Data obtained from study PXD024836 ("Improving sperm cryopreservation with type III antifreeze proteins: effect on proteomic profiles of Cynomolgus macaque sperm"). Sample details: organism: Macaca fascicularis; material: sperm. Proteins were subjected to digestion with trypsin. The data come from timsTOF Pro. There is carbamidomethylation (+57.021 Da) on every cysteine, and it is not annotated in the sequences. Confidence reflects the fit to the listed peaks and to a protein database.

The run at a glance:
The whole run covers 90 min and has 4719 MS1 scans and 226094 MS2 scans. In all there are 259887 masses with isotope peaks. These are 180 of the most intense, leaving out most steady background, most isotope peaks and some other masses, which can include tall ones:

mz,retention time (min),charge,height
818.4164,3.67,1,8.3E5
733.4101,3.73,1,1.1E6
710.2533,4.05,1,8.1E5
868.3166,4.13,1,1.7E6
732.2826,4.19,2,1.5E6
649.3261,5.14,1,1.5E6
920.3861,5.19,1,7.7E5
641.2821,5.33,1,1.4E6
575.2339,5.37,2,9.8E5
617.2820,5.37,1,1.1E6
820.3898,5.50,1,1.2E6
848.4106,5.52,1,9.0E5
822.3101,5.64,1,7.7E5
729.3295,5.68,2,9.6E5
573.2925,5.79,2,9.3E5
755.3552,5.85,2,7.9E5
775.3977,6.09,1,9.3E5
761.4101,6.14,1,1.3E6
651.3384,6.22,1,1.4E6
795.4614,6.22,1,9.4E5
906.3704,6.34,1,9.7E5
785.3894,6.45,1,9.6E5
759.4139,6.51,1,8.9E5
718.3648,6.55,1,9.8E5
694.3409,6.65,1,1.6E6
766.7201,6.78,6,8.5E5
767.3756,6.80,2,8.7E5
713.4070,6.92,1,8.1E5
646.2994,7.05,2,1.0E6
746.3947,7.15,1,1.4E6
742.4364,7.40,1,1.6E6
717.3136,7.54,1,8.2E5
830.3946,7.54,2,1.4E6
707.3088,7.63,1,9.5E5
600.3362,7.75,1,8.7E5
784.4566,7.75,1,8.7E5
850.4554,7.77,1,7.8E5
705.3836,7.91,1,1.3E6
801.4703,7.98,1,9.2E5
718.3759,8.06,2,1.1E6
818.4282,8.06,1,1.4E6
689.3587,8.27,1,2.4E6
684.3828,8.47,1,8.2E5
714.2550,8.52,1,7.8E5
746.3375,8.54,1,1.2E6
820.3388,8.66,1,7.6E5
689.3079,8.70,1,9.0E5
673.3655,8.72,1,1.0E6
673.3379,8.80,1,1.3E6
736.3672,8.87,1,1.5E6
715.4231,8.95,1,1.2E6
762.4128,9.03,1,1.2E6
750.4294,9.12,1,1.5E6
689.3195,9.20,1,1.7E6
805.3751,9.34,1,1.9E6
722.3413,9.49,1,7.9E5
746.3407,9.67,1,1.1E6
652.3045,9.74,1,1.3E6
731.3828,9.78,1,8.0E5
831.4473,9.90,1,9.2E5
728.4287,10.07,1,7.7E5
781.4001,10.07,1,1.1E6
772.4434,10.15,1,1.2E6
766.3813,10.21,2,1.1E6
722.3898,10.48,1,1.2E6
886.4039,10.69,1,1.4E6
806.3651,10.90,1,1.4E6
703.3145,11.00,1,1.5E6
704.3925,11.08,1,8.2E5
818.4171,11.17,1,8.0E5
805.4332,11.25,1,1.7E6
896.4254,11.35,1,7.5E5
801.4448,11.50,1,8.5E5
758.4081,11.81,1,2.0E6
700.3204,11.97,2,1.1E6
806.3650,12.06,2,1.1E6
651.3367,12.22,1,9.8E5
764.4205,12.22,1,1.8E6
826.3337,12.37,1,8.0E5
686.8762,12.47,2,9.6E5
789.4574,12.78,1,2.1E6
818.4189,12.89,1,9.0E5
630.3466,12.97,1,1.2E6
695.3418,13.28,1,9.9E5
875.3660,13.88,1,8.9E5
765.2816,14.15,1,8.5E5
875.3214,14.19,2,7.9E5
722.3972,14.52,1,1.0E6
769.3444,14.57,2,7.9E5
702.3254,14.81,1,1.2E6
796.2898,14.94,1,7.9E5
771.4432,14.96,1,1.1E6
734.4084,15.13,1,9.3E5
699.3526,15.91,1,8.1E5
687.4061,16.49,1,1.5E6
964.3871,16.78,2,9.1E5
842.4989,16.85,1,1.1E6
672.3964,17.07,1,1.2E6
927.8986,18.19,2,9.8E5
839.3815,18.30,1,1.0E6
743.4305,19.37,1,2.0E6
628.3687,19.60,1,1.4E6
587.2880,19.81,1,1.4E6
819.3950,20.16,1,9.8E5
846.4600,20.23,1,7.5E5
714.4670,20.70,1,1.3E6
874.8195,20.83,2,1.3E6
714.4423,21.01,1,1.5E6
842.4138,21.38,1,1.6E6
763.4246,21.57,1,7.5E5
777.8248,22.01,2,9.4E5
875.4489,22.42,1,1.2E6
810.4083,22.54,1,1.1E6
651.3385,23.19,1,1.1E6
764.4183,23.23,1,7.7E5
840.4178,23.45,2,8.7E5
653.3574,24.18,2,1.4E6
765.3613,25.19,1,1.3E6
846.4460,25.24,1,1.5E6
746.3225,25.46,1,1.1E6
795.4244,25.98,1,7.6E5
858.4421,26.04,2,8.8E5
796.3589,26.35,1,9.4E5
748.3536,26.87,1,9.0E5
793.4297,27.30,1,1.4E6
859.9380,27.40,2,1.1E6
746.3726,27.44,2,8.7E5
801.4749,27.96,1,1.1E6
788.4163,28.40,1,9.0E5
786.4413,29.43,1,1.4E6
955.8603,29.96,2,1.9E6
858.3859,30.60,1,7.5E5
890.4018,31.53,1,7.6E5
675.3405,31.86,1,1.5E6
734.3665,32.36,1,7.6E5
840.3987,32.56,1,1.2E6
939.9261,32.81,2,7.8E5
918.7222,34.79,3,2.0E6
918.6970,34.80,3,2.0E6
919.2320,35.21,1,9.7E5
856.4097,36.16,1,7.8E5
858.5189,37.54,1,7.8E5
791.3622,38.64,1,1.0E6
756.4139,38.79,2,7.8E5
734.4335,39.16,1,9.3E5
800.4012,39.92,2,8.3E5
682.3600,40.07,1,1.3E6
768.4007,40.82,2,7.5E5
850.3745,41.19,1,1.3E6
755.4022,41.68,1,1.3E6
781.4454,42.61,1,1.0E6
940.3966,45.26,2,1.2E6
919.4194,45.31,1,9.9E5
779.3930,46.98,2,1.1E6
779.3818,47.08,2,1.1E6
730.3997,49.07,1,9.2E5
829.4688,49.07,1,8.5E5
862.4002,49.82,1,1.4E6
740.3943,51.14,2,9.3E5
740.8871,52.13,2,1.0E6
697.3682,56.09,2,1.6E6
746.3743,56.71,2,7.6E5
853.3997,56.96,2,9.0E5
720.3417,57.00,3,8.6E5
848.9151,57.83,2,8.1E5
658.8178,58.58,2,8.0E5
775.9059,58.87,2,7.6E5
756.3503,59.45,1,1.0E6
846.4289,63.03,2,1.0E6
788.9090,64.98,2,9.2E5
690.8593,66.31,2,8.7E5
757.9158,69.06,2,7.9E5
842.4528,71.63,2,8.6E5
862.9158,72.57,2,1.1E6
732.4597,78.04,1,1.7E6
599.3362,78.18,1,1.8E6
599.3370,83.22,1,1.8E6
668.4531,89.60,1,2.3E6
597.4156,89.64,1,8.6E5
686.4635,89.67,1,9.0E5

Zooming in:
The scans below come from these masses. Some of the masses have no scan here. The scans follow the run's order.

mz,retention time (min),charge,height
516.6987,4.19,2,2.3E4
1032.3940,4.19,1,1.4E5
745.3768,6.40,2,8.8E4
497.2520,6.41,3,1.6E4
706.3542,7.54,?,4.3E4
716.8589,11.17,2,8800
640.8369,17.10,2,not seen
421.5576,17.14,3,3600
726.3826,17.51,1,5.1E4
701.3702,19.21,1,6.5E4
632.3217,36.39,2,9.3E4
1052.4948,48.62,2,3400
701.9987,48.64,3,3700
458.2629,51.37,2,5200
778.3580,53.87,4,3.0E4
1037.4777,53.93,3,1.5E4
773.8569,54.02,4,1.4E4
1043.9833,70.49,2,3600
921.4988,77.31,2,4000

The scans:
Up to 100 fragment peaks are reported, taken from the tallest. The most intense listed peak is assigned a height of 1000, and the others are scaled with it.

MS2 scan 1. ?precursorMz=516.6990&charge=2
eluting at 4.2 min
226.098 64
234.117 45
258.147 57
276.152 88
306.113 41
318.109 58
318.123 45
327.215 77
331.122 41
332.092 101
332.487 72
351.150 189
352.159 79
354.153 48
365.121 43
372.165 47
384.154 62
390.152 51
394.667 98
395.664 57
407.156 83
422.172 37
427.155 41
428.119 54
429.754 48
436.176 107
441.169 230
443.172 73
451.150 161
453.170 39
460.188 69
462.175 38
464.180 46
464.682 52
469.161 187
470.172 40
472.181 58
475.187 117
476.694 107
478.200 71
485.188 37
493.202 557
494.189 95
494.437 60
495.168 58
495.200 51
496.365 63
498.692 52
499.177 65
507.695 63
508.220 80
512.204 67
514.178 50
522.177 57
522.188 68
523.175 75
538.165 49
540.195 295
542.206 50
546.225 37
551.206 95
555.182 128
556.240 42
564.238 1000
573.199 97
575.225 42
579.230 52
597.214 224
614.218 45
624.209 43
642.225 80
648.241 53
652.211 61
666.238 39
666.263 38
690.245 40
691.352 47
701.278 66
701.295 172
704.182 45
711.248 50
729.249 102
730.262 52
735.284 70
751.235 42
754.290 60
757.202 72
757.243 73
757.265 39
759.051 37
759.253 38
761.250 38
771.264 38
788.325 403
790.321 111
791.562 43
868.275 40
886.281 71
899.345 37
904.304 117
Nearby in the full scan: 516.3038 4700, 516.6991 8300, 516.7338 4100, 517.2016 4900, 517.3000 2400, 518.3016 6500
Matched peaks:
276.152	y2
351.150	y6^2
394.667	y7^2
436.176	y3
441.169	a4
451.150	b4-H2O
469.161	b4
475.187	y4-H2O
493.202	y4
507.695	precursor-H2O^2
512.204	a5
522.188	b5-H2O
540.195	b5
546.225	y5-H2O
564.238	y5
597.214	b6
701.295	y6
729.249	a7
757.243	b7
788.325	y7
868.275	b8-H2O
886.281	b8
Top hit: DESHAGCEK [99%]

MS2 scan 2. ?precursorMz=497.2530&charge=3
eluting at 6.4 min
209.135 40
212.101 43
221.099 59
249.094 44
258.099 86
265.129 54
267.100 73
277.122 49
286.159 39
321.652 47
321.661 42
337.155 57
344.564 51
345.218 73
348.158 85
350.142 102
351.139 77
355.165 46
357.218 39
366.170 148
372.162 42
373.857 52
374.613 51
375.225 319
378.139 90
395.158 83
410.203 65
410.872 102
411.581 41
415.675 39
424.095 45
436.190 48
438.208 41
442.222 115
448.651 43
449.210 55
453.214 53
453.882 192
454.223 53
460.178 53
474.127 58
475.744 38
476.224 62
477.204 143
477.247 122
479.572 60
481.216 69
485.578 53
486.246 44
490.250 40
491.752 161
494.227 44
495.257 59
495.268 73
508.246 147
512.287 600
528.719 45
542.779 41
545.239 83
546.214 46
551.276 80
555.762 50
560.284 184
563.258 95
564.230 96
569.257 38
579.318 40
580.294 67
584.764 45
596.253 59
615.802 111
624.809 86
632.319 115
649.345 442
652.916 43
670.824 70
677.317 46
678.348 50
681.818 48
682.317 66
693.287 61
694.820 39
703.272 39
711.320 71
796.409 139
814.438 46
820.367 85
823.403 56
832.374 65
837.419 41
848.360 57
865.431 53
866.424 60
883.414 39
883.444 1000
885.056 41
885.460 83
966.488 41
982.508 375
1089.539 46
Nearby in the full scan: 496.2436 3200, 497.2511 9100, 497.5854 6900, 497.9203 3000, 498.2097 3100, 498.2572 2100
Matched peaks:
357.218	y3-H2O
366.170	internal EHV
372.162	internal SFH
375.225	y3
442.222	y7^2
481.216	b8-NH3^2
491.752	y8^2
494.227	internal QEHV
495.268	y4-NH3
508.246	b4
512.287	y4
551.276	y9-H2O^2
560.284	y9^2
615.802	y10-H2O^2
624.809	y10^2
632.319	y5-NH3
649.345	y5
677.317	b6-NH3
796.409	y6
823.403	b7-H2O
865.431	y7-H2O
866.424	y7-NH3
883.444	y7
982.508	y8
Top hit: LQEHVSFHHSIR [99%]

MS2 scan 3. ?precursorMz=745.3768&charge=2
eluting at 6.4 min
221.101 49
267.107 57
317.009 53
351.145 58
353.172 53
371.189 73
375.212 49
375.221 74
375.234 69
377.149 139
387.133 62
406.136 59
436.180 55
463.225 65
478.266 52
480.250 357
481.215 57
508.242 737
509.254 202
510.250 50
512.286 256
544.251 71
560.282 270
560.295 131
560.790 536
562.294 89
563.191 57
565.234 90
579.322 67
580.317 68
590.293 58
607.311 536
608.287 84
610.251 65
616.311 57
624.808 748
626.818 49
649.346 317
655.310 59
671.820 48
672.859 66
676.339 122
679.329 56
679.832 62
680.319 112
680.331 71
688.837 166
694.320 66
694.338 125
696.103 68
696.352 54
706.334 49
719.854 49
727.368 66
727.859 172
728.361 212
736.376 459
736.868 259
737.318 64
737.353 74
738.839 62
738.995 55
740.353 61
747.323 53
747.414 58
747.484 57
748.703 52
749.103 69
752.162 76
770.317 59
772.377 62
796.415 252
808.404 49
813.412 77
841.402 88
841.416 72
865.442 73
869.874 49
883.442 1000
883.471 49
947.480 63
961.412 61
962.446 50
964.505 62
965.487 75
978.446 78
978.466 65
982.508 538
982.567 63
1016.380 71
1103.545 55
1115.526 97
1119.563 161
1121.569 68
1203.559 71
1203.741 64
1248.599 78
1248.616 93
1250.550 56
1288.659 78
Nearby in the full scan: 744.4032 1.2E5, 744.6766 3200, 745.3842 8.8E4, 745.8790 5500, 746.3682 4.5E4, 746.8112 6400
Same neutral mass as scan 2, at another charge and at about the same time. The peaks in common include that scan's y3, y4, y5, y6, y7, y8, y9^2 and y10^2.
Matched peaks:
267.107	internal EH
353.172	b3-H2O
371.189	b3
375.234	y3
480.250	a4
481.215	b8-NH3^2
508.242	b4
512.286	y4
560.295	y9^2
579.322	a5
590.293	b5-NH3
607.311	b5
624.808	y10^2
649.346	y5
676.339	b6-H2O
679.832	y11-H2O^2
680.331	y11-NH3^2
688.837	y11^2
694.338	b6
736.376	precursor-H2O^2
736.868	precursor-NH3^2
796.415	y6
813.412	a7
841.416	b7
865.442	y7-H2O
883.442	y7
964.505	y8-H2O
965.487	y8-NH3
978.466	b8
982.508	y8
1115.526	b9
1119.563	y9
1248.616	y10
Top hit: LQEHVSFHHSIR [99%]

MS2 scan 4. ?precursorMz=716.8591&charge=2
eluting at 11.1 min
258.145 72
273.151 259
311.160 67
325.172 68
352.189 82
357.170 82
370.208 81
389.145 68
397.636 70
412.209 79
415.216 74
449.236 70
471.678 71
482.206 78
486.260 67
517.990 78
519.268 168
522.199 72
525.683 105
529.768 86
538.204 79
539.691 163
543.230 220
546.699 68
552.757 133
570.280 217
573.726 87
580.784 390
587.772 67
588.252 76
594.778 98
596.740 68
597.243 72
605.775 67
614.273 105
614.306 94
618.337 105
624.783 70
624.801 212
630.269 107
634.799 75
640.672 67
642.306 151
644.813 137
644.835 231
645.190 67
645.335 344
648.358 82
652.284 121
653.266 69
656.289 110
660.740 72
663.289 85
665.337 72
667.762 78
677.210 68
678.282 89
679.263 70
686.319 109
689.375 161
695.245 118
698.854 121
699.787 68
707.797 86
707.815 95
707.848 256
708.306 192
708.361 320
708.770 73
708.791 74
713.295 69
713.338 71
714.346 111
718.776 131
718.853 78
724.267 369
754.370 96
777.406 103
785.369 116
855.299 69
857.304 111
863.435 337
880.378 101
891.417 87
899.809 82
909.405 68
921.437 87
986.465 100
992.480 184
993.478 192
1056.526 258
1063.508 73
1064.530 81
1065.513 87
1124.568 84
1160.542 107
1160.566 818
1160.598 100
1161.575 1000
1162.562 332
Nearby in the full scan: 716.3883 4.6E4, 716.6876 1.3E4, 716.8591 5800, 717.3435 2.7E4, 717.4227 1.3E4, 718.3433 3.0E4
Matched peaks:
258.145	y2-H2O
273.151	b3
352.189	b4-H2O
370.208	b4
519.268	y5
543.230	internal PAESSA
570.280	b6
580.784	y12^2
618.337	y6
634.799	b14-H2O^2
644.835	y13^2
645.335	y13^2 M+1
689.375	y7
707.848	precursor-H2O^2
863.435	y9
992.480	y10
993.478	y10 M+1
1056.526	b12
1063.508	y11
1160.566	y12
1161.575	y12 M+1
Top hit: SGKPAESSAVAATEK [99%]

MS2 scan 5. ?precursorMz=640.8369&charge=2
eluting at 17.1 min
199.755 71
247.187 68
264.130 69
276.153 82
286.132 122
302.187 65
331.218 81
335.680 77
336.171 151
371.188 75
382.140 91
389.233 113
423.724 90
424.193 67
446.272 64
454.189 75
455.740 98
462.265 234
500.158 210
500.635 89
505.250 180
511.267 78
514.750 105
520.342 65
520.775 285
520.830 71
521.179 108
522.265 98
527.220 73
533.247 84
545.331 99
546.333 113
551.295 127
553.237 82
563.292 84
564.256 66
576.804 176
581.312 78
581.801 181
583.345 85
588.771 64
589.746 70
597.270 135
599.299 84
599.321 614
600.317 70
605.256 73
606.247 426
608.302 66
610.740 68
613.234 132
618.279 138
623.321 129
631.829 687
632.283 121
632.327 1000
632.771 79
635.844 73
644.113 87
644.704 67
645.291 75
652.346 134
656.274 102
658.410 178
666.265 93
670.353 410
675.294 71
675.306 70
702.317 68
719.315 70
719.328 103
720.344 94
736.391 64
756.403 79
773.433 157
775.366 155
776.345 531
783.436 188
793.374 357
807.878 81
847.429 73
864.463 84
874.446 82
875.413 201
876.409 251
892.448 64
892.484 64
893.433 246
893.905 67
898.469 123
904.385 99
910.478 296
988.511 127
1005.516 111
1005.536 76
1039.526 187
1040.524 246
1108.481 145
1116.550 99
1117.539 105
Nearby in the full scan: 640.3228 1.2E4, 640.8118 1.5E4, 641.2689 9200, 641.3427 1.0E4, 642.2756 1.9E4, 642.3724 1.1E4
Matched peaks:
276.153	y2
371.188	b3
389.233	y3
455.740	y8^2
511.267	y9-H2O^2
545.331	y5
576.804	y10^2
605.256	b5-H2O
606.247	b5-NH3
631.829	precursor-H2O^2
632.327	precursor-NH3^2
658.410	y6
719.328	b6-NH3
756.403	y7-NH3
773.433	y7
775.366	b7-H2O
776.345	b7-NH3
793.374	b7
874.446	b8-H2O
875.413	b8-NH3
892.448	b8
892.484	y8-H2O
910.478	y8
988.511	b9-NH3
1005.536	b9
1039.526	y9
1116.550	b10-H2O
1117.539	b10-NH3
Top hit: QLEHDIGVLEK [50%]; alternatively QLEHDIGVIEK [50%]

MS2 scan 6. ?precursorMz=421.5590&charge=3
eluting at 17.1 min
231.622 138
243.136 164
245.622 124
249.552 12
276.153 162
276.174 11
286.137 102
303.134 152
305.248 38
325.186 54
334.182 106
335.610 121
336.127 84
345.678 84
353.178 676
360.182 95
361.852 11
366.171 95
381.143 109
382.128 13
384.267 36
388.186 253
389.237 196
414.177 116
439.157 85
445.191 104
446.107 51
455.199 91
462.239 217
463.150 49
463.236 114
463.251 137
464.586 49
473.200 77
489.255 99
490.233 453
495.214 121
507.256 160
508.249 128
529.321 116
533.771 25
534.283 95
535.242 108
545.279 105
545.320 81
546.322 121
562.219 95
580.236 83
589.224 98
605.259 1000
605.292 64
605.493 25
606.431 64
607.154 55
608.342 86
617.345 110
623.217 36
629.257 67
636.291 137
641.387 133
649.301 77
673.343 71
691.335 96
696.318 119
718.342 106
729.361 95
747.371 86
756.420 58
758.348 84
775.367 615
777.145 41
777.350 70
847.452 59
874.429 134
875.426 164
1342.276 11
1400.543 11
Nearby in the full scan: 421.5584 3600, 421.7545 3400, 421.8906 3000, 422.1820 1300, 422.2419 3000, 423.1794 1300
Matched peaks:
245.622	b4^2
276.153	y2
286.137	internal DIG
303.134	b5^2
325.186	a3
353.178	b3
366.171	internal HDI
388.186	b7^2
389.237	y3
462.239	a4
473.200	b4-NH3
490.233	b4
545.320	y5
605.259	b5
641.387	y6-NH3
718.342	b6
747.371	a7
758.348	b7-NH3
775.367	b7
874.429	b8
Top hit: QLE(-h2o)HDIGVIEK [45%]; alternatively QLEHD(-h2o)IGVLEK [25%]; alternatively QLE(-h2o)HDIGVLEK [20%]

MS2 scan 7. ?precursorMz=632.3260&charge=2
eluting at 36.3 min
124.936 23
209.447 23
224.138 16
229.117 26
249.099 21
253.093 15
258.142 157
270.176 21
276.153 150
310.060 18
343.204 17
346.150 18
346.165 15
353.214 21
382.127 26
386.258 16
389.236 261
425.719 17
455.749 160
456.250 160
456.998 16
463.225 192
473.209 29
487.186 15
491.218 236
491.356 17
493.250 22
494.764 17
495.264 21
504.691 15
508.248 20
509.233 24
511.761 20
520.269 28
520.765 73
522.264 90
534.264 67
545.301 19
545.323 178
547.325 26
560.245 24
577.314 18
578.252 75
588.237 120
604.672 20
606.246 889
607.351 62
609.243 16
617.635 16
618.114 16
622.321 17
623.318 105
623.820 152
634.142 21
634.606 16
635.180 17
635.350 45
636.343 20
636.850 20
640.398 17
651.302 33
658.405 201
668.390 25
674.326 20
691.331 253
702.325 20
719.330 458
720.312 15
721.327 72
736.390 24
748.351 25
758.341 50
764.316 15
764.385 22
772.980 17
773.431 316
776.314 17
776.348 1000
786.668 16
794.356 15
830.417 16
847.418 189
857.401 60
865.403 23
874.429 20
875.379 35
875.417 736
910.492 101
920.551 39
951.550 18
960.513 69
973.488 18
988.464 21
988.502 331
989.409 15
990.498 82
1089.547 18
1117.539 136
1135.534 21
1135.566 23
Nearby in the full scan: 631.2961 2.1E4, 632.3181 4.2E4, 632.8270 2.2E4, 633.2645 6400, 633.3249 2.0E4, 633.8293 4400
Matched peaks:
229.117	internal DI
253.093	internal HD
258.142	y2-H2O
270.176	internal IGV
276.153	y2
389.236	y3
455.749	y8^2
456.250	y8^2 M+1
463.225	a4
473.209	b4-H2O
491.218	b4
511.761	y9-NH3^2
520.269	y9^2
545.323	y5
578.252	a5
588.237	b5-H2O
606.246	b5
623.318	precursor-H2O^2
623.820	precursor-NH3^2
640.398	y6-H2O
658.405	y6
691.331	a6
719.330	b6
748.351	a7
758.341	b7-H2O
773.431	y7
776.348	b7
847.418	a8
857.401	b8-H2O
875.417	b8
910.492	y8
988.502	b9
1089.547	a10
1117.539	b10
Top hit: (pyro)-QLEHDIGVLEK [50%]; alternatively (pyro)-QLEHDIGVIEK [50%]

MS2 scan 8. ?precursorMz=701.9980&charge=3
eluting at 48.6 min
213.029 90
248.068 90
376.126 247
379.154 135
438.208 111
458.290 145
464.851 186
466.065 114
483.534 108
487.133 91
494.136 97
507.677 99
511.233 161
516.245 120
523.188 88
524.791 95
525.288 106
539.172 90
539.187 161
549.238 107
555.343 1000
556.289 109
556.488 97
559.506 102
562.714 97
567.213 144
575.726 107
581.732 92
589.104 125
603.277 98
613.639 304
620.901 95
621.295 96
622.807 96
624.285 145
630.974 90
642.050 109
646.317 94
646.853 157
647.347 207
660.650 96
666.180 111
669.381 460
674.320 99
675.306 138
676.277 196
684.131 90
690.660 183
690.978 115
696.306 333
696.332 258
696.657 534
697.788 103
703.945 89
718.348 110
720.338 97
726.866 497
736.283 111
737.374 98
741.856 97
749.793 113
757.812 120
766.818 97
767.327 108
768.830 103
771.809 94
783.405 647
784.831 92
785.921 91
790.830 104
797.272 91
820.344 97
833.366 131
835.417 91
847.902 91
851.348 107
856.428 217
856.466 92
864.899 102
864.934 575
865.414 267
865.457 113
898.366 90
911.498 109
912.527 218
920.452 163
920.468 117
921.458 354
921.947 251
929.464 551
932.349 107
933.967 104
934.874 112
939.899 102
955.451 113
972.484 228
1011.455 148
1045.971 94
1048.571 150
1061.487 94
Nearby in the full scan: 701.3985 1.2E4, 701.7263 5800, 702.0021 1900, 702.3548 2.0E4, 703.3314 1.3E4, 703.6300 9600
Matched peaks:
248.068	b2
376.126	b3
458.290	y4
511.233	internal IMHE
524.791	y9^2
525.288	y9^2 M+1
539.187	b4
555.343	y5
646.853	y11^2
669.381	y6
696.332	precursor-NH3^3
718.348	y12-NH3^2
726.866	y12^2
766.818	b12-NH3^2
767.327	b12-NH3^2 M+1
783.405	y13^2
856.428	y14-NH3^2
864.934	y14^2
911.498	y8
920.468	y15-NH3^2
972.484	y16^2
1048.571	y9
Top hit: CSQYLCIMHEINPPITK [99%]

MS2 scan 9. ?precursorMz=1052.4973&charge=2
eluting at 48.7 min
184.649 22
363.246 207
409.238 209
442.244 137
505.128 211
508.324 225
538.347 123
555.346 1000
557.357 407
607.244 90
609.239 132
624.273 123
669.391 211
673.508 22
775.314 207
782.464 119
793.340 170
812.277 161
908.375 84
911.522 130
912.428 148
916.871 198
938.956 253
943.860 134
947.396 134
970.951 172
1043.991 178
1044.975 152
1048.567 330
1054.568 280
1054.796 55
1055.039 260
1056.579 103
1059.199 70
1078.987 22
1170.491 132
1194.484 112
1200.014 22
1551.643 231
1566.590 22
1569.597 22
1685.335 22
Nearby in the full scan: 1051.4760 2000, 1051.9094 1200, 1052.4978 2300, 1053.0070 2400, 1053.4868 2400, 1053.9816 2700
Same neutral mass as scan 8, at another charge and at about the same time. The peaks in common include that scan's y5, y6 and y9.
Matched peaks:
555.346	y5
669.391	y6
775.314	b12^2
782.464	y7
908.375	b7-NH3
911.522	y8
970.951	b16-NH3^2
1043.991	precursor-NH3^2
1048.567	y9
Top hit: CSQYLCIMHEINPPITK [90%]

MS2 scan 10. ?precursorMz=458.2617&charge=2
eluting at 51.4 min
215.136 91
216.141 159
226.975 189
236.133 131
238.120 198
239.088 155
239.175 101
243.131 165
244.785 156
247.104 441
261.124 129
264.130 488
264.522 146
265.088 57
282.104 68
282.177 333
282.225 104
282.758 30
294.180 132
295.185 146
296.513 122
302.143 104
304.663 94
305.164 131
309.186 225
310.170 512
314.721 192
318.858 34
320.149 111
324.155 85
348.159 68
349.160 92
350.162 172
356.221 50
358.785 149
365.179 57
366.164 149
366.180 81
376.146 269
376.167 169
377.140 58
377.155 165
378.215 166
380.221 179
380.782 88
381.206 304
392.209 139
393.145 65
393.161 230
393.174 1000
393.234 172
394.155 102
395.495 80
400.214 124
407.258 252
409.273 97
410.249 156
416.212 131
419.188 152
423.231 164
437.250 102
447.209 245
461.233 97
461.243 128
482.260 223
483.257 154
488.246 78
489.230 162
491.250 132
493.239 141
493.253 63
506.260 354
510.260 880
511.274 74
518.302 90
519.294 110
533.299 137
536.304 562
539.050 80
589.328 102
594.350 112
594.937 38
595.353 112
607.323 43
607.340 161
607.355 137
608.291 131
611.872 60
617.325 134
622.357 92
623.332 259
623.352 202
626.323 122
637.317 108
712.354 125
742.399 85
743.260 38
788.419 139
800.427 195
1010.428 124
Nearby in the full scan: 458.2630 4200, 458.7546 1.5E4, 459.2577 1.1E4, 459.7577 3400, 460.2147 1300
Matched peaks: nothing assigned
Top hit: unidentified

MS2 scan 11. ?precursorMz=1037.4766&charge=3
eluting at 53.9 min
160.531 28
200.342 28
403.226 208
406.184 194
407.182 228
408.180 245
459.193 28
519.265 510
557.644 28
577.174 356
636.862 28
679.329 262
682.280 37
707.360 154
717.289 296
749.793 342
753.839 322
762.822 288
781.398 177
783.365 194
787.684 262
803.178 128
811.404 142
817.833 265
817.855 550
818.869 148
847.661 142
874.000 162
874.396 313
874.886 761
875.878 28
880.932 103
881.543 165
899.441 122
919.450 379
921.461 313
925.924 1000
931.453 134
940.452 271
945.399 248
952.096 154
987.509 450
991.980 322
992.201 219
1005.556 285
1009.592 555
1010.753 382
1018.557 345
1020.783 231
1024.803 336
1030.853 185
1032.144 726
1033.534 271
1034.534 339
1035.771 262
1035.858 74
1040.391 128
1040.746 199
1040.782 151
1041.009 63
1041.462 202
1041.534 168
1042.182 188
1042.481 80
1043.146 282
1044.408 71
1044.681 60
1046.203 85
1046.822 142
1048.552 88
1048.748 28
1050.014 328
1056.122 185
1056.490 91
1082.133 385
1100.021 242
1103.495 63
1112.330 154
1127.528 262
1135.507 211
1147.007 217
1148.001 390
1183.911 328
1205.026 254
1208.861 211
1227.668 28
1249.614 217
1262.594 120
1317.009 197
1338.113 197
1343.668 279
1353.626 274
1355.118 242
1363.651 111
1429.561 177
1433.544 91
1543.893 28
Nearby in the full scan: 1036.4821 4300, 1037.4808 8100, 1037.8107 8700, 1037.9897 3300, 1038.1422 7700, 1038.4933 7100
Matched peaks:
406.184	y3
519.265	y4
682.280	b11^2
717.289	b12-NH3^2
817.855	b14^2
874.396	b15^2
919.450	y8
1147.007	b20^2
1262.594	y11
1363.651	y12
1433.544	b12-NH3
Top hit: LQENNHCHVACSALITDDLTDAIICAR [85%]

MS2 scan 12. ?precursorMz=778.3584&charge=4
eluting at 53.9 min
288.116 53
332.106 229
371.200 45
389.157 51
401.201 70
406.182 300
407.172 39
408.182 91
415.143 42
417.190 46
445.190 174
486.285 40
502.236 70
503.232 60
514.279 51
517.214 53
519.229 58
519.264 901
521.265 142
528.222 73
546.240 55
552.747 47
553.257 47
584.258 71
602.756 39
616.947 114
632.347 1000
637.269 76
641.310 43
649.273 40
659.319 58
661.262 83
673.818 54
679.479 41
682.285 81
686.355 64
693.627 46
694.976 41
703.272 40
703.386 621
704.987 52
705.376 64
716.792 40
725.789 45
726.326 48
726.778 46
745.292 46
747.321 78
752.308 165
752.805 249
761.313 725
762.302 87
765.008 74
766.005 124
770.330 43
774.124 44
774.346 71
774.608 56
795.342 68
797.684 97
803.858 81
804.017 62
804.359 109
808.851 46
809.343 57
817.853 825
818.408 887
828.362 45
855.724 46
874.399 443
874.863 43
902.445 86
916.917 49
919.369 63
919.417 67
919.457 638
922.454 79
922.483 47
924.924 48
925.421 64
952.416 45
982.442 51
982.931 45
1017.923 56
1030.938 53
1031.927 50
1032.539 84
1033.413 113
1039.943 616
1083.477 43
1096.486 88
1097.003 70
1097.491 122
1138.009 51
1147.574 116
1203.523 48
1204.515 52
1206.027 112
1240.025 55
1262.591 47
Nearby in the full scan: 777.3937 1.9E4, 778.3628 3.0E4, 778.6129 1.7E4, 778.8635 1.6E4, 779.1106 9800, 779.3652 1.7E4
The same neutral mass as scan 11, at another charge and at about the same time. The peaks in common include that scan's b11^2, b14^2, b15^2, y3, y4, y8 and y11.
Matched peaks:
288.116	internal TDA
332.106	internal TDD
389.157	y3-NH3
401.201	y7-NH3^2
406.182	y3
445.190	internal ITDD
502.236	y4-NH3
517.214	b8^2
519.264	y4
616.947	b16^3
632.347	y5
673.818	y12-NH3^2
682.285	b11^2
686.355	y6-NH3
693.627	b18^3
703.386	y6
716.792	b12-H2O^2
725.789	b12^2
752.308	b13-H2O^2
752.805	b13-NH3^2
761.313	b13^2
765.008	b20^3
808.851	b14-H2O^2
809.343	b14-NH3^2
817.853	b14^2
818.408	y7
874.399	b15^2
902.445	y8-NH3
919.457	y8
924.924	b16^2
925.421	b16^2 M+1
982.442	b17^2
1030.938	b18-H2O^2
1032.539	y9
1033.413	b8
1039.943	b18^2
1096.486	b19^2
1138.009	b20-H2O^2
1147.574	y10
1203.523	b10
1204.515	b21^2
1240.025	b22^2
1262.591	y11
Top hit: LQENNHCHVACSALITDDLTDAIICAR [99%]

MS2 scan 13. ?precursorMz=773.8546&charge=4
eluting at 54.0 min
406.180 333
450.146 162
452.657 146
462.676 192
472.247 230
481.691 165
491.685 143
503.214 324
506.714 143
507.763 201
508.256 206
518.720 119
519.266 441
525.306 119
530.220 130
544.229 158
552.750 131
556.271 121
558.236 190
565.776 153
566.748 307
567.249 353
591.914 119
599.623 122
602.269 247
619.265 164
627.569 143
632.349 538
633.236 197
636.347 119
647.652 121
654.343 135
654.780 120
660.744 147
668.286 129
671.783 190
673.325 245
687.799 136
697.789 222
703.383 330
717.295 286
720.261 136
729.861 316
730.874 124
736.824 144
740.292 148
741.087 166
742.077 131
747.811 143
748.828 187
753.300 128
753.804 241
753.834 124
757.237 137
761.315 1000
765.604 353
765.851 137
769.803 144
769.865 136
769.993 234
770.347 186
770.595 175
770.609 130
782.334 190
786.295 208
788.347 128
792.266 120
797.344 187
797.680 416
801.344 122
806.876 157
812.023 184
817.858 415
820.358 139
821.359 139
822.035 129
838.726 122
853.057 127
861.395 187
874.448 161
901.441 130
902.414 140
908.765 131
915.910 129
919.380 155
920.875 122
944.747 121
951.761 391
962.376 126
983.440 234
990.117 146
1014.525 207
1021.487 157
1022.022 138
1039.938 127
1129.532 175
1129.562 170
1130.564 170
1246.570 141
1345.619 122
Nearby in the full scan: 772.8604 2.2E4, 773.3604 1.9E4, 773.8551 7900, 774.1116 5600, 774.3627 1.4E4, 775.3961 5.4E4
Matched peaks:
406.180	y3
507.763	y9^2
519.266	y4
556.271	y10-H2O^2
558.236	b9-NH3^2
566.748	b9^2
567.249	b9^2 M+1
602.269	b10^2
632.349	y5
673.325	y12^2
703.383	y6
717.295	b12-NH3^2
729.861	y13^2
761.315	b13^2
797.344	b21^3
797.680	b21^3 M+1
817.858	b14^2
901.441	y8
915.910	b16-H2O^2
1014.525	y9
1021.487	y19-H2O^2
1039.938	b18^2
1129.562	y10
1130.564	y10 M+1
1345.619	y12
Top hit: LQENNHCHVACSALITDDLT(-h2o)DAIICAR [25%]; alternatively LQENNHCHVACSALITDDLTD(-h2o)AIICAR [15%]

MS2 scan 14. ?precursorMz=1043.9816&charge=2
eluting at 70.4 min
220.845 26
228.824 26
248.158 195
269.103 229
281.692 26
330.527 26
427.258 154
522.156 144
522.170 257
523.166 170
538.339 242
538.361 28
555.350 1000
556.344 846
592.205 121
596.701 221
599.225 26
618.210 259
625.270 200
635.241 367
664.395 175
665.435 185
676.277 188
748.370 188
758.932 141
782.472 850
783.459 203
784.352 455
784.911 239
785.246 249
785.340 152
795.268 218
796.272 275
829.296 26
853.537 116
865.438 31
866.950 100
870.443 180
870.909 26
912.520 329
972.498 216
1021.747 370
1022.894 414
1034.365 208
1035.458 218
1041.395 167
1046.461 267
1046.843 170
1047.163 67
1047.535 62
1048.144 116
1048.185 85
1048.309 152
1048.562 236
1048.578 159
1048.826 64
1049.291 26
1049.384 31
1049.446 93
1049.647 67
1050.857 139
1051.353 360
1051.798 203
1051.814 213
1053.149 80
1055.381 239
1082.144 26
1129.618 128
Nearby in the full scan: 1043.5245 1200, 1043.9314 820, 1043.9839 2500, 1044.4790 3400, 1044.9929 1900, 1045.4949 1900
Matched peaks: nothing assigned
Top hit: unassigned

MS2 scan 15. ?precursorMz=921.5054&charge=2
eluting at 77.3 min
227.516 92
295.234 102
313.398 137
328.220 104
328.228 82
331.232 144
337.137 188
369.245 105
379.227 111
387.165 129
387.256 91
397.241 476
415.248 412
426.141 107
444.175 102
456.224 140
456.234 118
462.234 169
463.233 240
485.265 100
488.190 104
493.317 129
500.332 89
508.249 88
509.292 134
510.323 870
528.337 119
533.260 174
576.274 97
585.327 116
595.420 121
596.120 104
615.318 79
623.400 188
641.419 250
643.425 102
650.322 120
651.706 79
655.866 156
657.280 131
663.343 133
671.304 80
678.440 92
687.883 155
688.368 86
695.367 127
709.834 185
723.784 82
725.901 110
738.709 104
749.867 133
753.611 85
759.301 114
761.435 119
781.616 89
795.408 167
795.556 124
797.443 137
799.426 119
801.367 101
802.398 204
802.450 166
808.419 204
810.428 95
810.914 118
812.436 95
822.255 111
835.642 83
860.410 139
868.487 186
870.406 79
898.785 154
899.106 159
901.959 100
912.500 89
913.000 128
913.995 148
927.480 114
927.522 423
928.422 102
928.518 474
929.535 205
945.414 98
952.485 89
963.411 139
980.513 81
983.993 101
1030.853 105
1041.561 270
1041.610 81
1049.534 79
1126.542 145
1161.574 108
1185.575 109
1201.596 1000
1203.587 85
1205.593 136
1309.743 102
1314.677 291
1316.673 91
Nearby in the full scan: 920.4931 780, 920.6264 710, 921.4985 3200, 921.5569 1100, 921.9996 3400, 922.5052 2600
Matched peaks:
328.220	b3
369.245	internal ALLA
387.165	internal AEW
387.256	a4
397.241	b4-H2O
415.248	b4
462.234	y3
510.323	b5-H2O
528.337	b5
533.260	y4
623.400	b6-H2O
641.419	b6
799.426	y14-H2O^2
808.419	y14^2
912.500	precursor-H2O^2
913.000	precursor-NH3^2
927.522	y8
928.518	y8 M+1
1041.561	y9
1201.596	y10
1309.743	b12
1314.677	y11
Top hit: IITSILCNPALLAEWK [99%]

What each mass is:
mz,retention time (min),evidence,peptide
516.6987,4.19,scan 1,DESHAGCEK
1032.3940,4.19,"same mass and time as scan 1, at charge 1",DESHAGCEK
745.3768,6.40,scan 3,LQEHVSFHHSIR
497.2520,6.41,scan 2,LQEHVSFHHSIR
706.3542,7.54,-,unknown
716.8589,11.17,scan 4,SGKPAESSAVAATEK
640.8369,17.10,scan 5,QLEHDIGVLEK (I or L uncertain)
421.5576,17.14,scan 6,QLE(-h2o)HDIGVIEK (site uncertain)
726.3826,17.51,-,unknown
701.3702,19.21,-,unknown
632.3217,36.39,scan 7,(pyro)-QLEHDIGVLEK (I or L uncertain)
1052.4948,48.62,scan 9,CSQYLCIMHEINPPITK
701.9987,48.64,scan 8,CSQYLCIMHEINPPITK
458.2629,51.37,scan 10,unknown
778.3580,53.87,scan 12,LQENNHCHVACSALITDDLTDAIICAR
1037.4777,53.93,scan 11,LQENNHCHVACSALITDDLTDAIICAR
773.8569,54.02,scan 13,LQENNHCHVACSALITDDLT(-h2o)DAIICAR (only a guess)
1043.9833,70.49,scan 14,unknown
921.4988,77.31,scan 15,IITSILCNPALLAEWK